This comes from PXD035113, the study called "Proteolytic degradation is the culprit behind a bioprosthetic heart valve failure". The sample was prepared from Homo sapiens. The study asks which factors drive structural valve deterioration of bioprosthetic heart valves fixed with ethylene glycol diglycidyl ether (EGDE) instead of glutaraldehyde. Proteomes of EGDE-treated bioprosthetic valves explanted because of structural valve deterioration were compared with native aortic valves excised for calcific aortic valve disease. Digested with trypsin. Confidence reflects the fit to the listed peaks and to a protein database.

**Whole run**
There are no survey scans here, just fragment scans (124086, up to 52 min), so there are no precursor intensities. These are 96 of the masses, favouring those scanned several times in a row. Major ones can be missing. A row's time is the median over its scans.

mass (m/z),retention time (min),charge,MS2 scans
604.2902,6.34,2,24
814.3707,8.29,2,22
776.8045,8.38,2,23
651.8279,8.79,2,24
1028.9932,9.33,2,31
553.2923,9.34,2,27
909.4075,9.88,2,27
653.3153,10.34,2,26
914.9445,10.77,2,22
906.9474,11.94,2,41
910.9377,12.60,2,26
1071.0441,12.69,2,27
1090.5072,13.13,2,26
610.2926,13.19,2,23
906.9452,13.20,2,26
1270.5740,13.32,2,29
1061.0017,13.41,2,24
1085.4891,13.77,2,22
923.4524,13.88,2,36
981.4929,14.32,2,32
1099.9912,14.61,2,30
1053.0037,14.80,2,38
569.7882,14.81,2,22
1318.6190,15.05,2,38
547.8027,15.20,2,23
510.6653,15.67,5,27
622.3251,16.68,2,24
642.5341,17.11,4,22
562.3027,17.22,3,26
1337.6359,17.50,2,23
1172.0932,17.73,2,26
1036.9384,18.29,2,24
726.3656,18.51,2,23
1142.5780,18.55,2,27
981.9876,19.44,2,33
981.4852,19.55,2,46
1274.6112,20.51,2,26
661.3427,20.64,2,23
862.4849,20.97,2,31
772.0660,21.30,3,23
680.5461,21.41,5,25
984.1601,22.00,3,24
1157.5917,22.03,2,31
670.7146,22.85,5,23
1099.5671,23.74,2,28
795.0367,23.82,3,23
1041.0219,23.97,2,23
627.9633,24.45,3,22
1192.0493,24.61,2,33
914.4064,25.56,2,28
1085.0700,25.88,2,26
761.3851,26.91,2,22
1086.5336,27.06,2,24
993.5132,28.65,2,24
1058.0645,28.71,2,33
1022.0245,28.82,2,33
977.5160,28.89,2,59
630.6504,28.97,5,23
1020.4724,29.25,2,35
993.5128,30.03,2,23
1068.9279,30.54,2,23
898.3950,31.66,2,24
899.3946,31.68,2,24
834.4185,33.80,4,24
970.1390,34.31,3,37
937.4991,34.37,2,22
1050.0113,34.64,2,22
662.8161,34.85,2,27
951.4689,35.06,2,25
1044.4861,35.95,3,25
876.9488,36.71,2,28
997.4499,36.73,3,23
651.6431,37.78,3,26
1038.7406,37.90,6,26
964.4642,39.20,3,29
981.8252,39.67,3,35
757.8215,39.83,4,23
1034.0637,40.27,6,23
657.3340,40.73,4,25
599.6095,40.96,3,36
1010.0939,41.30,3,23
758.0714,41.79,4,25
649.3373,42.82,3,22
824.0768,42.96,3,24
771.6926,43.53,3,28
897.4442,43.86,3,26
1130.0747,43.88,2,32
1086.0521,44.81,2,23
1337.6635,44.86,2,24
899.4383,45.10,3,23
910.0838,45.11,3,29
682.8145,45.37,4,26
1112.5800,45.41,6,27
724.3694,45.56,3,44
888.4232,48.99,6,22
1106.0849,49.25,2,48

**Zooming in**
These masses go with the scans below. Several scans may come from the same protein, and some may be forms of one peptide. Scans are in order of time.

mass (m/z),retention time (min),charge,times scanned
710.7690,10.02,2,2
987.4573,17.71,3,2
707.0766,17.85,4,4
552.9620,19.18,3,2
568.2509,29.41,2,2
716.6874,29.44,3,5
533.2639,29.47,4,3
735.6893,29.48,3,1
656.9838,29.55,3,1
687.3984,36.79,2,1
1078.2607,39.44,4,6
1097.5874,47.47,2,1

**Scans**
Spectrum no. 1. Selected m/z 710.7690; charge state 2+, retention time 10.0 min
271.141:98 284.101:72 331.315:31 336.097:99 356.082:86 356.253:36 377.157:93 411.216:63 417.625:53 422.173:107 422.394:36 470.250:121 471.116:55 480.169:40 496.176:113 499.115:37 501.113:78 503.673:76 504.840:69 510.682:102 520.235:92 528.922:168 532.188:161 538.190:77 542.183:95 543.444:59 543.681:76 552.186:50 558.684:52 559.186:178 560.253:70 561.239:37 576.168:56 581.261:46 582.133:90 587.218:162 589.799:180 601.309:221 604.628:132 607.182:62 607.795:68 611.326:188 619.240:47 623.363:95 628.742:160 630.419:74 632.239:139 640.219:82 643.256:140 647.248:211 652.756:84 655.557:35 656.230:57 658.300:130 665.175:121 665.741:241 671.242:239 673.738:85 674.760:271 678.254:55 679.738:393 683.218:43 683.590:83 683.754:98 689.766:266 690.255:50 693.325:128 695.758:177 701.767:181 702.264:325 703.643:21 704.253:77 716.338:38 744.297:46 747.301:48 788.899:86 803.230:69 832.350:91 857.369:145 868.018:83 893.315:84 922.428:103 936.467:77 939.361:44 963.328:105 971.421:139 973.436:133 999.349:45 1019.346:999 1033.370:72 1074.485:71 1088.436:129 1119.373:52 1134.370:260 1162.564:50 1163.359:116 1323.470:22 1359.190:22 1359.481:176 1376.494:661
Candidates, best first: unknown

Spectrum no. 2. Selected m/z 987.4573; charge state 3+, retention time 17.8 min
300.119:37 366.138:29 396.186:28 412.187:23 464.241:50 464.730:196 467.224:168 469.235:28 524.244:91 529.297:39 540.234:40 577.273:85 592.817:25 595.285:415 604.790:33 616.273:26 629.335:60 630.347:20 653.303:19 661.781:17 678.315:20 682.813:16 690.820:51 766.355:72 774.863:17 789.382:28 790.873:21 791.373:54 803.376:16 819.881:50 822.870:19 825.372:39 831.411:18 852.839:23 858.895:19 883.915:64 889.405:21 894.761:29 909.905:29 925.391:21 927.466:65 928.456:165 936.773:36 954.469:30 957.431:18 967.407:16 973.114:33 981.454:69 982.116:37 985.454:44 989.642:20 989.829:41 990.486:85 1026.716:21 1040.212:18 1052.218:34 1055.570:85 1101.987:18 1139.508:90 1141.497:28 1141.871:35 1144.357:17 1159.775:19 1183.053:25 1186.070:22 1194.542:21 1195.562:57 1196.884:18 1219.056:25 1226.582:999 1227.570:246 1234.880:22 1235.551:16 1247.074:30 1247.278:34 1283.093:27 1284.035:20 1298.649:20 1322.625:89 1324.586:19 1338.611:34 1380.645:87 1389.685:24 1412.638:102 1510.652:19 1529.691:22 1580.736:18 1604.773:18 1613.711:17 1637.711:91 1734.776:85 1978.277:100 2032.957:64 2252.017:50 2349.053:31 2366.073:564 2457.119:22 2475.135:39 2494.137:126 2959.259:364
Candidates, best first: unassigned

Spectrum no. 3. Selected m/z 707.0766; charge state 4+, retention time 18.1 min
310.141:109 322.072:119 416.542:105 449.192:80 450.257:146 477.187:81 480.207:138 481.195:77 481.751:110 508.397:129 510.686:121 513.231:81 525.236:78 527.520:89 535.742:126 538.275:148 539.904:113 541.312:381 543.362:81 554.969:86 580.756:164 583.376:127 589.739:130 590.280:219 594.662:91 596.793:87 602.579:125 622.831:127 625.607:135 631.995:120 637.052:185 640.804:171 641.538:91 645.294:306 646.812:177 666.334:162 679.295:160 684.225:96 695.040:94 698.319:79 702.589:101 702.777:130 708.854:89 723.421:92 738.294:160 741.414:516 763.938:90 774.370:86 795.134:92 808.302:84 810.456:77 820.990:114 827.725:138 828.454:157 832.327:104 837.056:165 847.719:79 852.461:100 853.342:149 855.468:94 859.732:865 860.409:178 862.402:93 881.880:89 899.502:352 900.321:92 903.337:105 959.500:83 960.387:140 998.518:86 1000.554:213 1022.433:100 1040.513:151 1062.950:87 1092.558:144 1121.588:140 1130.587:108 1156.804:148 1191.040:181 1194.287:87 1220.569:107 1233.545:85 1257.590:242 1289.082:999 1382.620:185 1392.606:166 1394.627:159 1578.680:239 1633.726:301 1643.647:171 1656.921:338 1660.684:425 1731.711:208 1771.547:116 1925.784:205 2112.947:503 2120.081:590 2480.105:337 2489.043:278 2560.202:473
Candidates, best first:
- FTPTETNKAEQC(cam)C(cam)EETASSISLHGK [very likely, 90%]
From: Complement component C9 (C9, P02748)
Fragment assignments: y9++ = 450.257 | y5 = 541.312 | y7-H2O = 723.421 | y7 = 741.414 | y8-H2O = 810.456 | y8 = 828.454 | y23+++ = 859.732 | y9 = 899.502 | y10 = 1000.554 | y23++ = 1289.082 | y14 = 1578.680 | y22 = 2480.105

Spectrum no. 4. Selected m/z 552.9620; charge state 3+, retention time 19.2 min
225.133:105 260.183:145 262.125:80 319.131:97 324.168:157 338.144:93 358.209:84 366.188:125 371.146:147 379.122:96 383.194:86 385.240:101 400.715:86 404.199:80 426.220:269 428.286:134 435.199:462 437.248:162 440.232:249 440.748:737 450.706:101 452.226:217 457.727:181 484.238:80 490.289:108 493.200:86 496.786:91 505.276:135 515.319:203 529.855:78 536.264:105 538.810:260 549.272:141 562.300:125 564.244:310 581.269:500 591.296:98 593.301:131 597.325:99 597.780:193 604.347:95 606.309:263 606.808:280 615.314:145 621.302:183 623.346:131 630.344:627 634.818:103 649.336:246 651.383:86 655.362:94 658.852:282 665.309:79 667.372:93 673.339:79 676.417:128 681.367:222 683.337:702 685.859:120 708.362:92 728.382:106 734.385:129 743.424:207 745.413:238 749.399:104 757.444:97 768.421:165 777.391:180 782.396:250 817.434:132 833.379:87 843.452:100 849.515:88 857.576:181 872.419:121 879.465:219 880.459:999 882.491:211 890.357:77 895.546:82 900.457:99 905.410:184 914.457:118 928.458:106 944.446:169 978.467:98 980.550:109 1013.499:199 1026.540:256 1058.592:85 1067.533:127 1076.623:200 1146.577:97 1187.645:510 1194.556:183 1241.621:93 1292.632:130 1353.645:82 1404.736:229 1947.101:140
Candidates, best first: none found

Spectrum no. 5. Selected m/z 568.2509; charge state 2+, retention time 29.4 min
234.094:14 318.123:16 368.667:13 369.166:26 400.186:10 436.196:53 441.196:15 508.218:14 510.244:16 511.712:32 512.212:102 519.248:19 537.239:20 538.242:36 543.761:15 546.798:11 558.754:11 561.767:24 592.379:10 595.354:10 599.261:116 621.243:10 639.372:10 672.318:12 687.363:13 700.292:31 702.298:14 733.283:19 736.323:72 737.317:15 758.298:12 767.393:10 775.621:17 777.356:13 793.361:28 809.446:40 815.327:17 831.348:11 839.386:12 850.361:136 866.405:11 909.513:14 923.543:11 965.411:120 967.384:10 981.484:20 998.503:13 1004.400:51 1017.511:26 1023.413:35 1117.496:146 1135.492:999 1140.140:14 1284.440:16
Candidates, best first:
- LGDGGHYTC(cam)R [near certain, 99%]
From: Alpha-1B-glycoprotein (A1BG, P04217)
Fragment assignments: y2-NH3 = 318.123 | y5++ = 368.667 | b5 = 400.186 | y3 = 436.196 | y9++ = 511.712 | b6 = 537.239 | y4 = 599.261 | b7 = 700.292 | y5 = 736.323 | y7 = 850.361 | y9-H2O = 1004.400 | parent = 1135.492

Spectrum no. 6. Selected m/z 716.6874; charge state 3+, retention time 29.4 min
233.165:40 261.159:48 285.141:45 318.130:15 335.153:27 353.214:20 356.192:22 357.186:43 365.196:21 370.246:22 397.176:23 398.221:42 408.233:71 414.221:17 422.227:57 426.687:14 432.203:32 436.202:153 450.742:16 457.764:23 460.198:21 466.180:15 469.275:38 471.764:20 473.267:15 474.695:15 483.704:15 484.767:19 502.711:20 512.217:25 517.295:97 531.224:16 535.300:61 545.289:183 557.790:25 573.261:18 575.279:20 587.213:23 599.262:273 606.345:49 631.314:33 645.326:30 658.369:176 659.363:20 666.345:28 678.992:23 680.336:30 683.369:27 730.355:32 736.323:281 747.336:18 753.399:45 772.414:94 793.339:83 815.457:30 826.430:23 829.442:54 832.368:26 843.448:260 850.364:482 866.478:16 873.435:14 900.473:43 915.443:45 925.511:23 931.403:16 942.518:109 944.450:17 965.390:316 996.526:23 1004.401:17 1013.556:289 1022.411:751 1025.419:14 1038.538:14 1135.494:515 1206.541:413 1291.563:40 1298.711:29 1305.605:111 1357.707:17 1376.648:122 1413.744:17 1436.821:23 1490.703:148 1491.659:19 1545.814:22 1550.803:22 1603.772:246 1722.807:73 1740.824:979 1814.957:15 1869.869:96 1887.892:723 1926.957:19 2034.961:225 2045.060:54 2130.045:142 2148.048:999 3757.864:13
Compared with scan 5, the neutral mass is about 1012.55 Da heavier. The peaks in common include scan 5's y3, y4, y5 and y7.
Candidates, best first:
- IFFHLNAVALGDGGHYTC(cam)R [near certain, 99%]
From: Alpha-1B-glycoprotein (A1BG, P04217)
Fragment assignments: a2 = 233.165 | b2 = 261.159 | y2 = 335.153 | int. NAVA = 356.192 | int. HLN = 365.196 | y6++ = 397.176 | int. FHL = 398.221 | b3 = 408.233 | b7++ = 422.227 | int. FFH = 432.203 | y3 = 436.202 | b8++ = 471.764 | y9-H2O++ = 502.711 | a4 = 517.295 | b4 = 545.289 | y4 = 599.262 | b5 = 658.369 | y18+++ = 678.992 | y5 = 736.323 | b6 = 772.414 | y6 = 793.339 | a7 = 815.457 | b7-NH3 = 826.430 | y7-H2O = 832.368 | b7 = 843.448 | y7 = 850.364 | b8-NH3 = 925.511 | b8 = 942.518 | y17++ = 944.450 | y8 = 965.390 | b9-NH3 = 996.526 | y9-H2O = 1004.401 | b9 = 1013.556 | y9 = 1022.411 | y10 = 1135.494 | y11 = 1206.541 | b12 = 1298.711 | y12 = 1305.605 | y13 = 1376.648 | y14 = 1490.703 | y15 = 1603.772 | y16-H2O = 1722.807 | y16 = 1740.824 | y17-H2O = 1869.869 | y17 = 1887.892 | y18 = 2034.961 | parent = 2148.048

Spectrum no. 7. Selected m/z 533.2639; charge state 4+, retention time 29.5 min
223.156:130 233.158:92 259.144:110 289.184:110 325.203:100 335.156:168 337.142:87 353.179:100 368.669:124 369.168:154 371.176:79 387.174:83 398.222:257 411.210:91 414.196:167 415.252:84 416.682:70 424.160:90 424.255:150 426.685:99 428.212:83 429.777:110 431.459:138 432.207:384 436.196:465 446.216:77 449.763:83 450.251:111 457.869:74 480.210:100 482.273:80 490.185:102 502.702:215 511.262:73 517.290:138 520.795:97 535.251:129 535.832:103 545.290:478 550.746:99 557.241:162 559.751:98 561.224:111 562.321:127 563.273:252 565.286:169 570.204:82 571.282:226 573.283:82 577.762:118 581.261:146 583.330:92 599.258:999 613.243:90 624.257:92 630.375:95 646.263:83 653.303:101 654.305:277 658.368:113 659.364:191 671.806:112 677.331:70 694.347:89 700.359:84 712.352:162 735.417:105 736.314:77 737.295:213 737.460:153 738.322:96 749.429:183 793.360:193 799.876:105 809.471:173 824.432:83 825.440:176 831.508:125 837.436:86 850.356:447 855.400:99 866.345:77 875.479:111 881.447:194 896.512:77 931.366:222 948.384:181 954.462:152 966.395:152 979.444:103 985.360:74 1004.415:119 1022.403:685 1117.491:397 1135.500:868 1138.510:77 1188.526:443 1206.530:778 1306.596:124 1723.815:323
Candidates, best first: no confident match

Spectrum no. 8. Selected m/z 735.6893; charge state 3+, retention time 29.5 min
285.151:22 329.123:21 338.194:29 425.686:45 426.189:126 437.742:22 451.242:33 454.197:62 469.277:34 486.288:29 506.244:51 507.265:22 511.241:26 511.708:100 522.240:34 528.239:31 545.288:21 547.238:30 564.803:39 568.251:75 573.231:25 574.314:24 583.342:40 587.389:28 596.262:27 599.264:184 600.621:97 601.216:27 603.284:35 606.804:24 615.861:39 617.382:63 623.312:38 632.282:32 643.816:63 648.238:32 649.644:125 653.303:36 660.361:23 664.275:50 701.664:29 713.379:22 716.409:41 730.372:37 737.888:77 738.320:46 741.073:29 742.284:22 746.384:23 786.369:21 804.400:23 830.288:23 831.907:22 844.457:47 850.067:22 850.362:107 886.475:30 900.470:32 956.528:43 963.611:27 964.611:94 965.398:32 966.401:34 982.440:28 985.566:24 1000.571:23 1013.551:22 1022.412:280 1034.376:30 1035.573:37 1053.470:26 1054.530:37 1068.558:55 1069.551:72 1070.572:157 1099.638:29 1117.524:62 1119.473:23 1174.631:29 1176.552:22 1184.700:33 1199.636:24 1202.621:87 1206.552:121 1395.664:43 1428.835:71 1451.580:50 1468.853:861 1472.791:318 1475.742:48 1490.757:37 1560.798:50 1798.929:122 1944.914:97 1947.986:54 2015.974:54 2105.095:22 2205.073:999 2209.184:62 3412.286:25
Candidates, best first: no confident match

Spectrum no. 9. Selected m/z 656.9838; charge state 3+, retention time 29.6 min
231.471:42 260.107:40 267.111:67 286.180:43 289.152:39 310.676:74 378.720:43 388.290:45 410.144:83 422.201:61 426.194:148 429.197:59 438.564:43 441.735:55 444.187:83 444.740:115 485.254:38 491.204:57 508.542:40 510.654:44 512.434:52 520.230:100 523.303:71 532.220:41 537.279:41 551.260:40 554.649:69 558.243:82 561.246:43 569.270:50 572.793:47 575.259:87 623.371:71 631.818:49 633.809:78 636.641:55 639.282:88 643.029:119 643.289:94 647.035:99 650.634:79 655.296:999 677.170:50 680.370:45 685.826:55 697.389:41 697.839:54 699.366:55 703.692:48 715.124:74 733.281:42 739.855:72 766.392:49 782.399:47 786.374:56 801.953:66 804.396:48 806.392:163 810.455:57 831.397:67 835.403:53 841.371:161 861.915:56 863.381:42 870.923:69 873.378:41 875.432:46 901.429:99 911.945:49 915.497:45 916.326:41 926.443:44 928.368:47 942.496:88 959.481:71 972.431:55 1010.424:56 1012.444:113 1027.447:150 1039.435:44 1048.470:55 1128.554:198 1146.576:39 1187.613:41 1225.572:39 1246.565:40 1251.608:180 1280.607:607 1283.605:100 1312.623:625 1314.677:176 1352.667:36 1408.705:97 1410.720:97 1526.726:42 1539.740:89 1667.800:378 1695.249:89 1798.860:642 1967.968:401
Candidates, best first:
- AVMGAMKPGVWWPDMHR [near certain, 99%]
From: Xaa-Pro dipeptidase (PEPD, P12955)
Fragment assignments: int. MGA = 260.107 | y3-NH3 = 426.194 | y4 = 558.243 | b6 = 561.246 | y5 = 655.296 | b13-NH3++ = 697.839 | y6 = 841.371 | b10 = 942.496 | y7-NH3 = 1010.424 | y7 = 1027.447 | b11 = 1128.554 | y10 = 1280.607 | y11 = 1408.705 | b14 = 1526.726 | y12 = 1539.740 | y14 = 1667.800 | y15 = 1798.860

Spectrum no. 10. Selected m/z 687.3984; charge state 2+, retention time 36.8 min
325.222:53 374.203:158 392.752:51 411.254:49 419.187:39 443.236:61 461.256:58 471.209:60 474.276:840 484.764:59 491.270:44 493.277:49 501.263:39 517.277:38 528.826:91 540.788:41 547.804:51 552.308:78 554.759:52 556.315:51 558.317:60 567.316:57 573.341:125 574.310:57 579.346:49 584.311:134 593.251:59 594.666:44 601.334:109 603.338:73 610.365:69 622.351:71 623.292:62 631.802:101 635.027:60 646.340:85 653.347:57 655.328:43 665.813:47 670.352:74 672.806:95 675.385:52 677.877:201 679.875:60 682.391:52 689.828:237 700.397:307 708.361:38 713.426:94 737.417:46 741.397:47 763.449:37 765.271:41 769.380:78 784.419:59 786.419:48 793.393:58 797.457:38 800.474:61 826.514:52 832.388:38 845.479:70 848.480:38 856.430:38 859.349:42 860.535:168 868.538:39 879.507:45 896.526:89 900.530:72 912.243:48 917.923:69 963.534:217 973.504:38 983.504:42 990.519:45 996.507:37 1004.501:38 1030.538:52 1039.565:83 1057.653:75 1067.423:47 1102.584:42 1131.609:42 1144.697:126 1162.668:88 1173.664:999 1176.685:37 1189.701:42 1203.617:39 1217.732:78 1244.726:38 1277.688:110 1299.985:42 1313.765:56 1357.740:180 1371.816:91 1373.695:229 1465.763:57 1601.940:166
Candidates, best first:
- LSPIYNLVPVKM [likely, 70%]
From: Complement component C9 (C9, P02748), if the peptide is right
Fragment assignments: int. PVK = 325.222 | b4 = 411.254 | y4 = 474.276 | b5-H2O = 556.315 | y5 = 573.341 | int. PIYNL = 601.334 | y11-NH3++ = 622.351 | b6-H2O = 670.352 | b7-NH3 = 784.419 | y7 = 800.474 | b8 = 900.530 | y8 = 963.534 | y10 = 1173.664

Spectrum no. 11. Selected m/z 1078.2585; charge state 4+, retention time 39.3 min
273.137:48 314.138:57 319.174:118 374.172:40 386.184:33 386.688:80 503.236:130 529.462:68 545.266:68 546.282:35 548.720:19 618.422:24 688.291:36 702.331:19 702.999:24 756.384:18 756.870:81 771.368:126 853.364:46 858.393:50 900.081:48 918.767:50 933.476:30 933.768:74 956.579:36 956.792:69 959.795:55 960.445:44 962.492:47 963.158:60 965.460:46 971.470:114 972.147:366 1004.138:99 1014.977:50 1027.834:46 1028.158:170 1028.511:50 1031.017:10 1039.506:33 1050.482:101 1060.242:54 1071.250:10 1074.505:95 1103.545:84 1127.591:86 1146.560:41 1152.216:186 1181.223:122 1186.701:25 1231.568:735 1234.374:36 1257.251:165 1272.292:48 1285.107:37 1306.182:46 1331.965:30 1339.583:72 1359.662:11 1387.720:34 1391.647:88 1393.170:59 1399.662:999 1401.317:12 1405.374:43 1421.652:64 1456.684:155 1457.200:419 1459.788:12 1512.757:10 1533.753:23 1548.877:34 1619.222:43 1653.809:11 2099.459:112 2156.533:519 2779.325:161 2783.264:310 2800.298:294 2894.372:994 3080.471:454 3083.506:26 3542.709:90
Candidates, best first:
- YRLHDNQNGWSGDSAPVELILSDETLPAPEFSPEPESGR [toss-up, 60%]
From: Alpha-1B-glycoprotein (A1BG, P04217), if the peptide is right
Fragment assignments: y5++ = 273.137 | y3 = 319.174 | int. PEF = 374.172 | y7++ = 386.184 | y9++ = 503.236 | y5 = 545.266 | y14++ = 756.870 | y7 = 771.368 | y8 = 858.393 | y11 = 1231.568 | y13 = 1399.662 | y14 = 1512.757 | b26-NH3 = 2894.372

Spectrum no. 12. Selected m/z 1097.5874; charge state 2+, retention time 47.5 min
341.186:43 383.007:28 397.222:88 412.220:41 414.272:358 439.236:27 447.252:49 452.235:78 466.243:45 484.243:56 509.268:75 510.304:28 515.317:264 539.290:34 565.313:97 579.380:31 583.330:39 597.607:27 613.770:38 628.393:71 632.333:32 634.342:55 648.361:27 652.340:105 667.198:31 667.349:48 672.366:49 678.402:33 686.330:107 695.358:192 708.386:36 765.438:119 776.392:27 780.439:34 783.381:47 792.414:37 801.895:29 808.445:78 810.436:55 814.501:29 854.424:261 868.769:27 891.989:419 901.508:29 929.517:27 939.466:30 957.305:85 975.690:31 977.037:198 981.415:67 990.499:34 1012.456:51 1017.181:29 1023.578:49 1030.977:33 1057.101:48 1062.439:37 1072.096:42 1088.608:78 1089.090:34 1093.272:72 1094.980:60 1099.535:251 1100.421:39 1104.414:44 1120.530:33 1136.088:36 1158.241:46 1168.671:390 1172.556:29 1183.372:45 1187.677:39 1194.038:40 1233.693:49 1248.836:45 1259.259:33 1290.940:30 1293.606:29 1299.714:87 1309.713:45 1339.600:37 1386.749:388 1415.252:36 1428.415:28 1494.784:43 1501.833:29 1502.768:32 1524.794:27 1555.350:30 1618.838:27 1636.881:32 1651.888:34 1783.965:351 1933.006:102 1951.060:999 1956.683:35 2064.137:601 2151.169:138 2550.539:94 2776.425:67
Candidates, best first:
- (carb)-SLPAPWLSMAPVSWITPGLK [very likely, 90%]
From: Alpha-1B-glycoprotein (A1BG, P04217)
Fragment assignments: b3 = 341.186 | int. PWL = 397.222 | b4 = 412.220 | y4 = 414.272 | b5 = 509.268 | y5 = 515.317 | int. PAPWL = 565.313 | y6 = 628.393 | int. PWLSMA = 686.330 | b6 = 695.358 | a7 = 780.439 | b7 = 808.445 | y16++ = 891.989 | y8 = 901.508 | y19-H2O++ = 1023.578 | parent-NH3++ = 1089.090 | y11 = 1168.671 | y12 = 1299.714 | y13 = 1386.749 | y18-H2O = 1933.006 | y18 = 1951.060 | y19 = 2064.137

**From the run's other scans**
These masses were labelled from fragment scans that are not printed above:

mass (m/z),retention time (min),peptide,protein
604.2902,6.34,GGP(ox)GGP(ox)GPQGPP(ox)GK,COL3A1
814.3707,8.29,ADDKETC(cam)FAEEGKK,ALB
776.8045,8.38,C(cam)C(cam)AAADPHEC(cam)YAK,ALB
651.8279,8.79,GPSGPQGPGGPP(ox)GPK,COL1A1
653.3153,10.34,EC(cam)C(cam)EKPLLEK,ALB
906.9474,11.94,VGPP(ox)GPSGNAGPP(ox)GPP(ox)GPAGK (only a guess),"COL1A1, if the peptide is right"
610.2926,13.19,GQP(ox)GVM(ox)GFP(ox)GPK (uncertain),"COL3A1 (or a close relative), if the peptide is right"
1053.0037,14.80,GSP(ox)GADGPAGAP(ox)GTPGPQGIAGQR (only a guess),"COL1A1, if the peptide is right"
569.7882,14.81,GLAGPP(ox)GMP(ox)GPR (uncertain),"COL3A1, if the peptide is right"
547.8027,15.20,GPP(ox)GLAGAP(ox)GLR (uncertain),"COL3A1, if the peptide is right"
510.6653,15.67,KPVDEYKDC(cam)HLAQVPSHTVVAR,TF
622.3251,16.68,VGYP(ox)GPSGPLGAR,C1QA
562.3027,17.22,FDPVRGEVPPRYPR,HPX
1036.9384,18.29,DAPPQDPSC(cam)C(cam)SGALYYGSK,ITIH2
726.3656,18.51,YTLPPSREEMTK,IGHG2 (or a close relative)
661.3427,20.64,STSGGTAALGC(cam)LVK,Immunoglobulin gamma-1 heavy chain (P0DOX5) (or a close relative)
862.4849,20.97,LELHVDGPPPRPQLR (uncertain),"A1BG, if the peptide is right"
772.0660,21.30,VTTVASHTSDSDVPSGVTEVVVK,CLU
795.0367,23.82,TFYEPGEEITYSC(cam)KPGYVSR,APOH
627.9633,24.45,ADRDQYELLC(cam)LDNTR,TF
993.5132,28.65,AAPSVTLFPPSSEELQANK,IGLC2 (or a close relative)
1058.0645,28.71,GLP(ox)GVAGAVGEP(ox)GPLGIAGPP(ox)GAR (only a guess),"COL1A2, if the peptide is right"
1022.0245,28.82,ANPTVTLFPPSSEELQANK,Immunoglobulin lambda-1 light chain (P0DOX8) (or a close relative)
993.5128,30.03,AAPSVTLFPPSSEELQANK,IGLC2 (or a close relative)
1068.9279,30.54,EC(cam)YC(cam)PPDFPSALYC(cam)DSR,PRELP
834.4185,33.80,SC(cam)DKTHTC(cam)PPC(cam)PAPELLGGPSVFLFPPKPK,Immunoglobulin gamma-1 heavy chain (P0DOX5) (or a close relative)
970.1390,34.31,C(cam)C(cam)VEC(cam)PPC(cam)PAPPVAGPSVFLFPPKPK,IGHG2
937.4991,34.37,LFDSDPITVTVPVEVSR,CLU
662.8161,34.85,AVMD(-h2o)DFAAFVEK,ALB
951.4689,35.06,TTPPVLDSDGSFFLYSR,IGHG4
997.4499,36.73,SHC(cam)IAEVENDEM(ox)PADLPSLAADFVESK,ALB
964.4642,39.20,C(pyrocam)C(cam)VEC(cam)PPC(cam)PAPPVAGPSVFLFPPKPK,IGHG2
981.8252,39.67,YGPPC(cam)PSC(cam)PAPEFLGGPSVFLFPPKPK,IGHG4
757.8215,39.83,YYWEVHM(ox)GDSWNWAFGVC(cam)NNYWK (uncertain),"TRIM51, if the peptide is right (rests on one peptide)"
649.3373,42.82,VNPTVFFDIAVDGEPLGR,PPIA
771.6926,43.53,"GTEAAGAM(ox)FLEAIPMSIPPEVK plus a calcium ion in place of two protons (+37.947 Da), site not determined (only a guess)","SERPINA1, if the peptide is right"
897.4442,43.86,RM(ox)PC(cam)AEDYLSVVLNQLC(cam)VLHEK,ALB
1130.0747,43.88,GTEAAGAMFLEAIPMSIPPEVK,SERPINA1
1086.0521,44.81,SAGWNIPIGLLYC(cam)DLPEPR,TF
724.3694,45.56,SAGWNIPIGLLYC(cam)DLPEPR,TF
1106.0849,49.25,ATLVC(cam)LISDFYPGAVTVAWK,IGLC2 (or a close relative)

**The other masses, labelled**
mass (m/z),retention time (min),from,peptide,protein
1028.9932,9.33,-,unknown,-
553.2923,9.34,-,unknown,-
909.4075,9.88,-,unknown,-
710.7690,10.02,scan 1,unknown,-
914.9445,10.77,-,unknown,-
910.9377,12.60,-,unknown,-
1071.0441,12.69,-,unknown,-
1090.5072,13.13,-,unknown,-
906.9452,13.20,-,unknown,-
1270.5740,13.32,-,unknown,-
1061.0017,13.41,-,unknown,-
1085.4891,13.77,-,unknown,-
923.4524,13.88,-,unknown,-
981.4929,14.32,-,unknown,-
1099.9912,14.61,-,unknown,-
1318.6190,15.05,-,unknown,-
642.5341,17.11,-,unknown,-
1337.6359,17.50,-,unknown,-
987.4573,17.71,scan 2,unknown,-
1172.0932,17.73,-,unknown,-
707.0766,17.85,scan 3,FTPTETNKAEQC(cam)C(cam)EETASSISLHGK,C9
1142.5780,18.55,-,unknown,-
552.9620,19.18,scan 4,unknown,-
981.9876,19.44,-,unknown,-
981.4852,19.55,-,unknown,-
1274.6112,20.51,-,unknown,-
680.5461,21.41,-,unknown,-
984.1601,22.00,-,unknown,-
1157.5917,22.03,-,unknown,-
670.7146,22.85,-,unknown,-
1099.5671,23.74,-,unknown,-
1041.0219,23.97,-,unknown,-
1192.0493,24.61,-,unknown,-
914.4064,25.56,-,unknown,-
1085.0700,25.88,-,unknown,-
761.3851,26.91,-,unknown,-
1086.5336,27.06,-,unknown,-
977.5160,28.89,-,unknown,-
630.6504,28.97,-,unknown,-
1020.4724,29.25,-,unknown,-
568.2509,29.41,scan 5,LGDGGHYTC(cam)R,A1BG
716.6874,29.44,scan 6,IFFHLNAVALGDGGHYTC(cam)R,A1BG
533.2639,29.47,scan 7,unknown,-
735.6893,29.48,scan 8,unknown,-
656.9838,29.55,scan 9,AVMGAMKPGVWWPDMHR,PEPD
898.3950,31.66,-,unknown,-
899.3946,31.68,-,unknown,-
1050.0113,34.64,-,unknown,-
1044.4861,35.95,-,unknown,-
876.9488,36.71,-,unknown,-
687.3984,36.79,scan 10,LSPIYNLVPVKM (uncertain),"C9, if the peptide is right"
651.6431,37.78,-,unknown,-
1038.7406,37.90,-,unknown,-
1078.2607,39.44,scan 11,YRLHDNQNGWSGDSAPVELILSDETLPAPEFSPEPESGR (uncertain),"A1BG, if the peptide is right"
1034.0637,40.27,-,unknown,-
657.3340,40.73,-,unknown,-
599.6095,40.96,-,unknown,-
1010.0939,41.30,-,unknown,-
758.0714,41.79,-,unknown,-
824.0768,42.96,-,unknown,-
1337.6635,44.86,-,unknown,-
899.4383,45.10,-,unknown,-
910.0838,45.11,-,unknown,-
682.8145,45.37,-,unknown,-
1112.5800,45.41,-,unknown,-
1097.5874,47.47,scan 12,(carb)-SLPAPWLSMAPVSWITPGLK,A1BG
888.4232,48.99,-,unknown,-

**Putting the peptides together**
- Scans 5, 6 and 12: 3 peptides of Alpha-1B-glycoprotein (A1BG, P04217). These scans cover residues 115-134 and 262-280 of its 495 residues. Scan 11 may belong here too.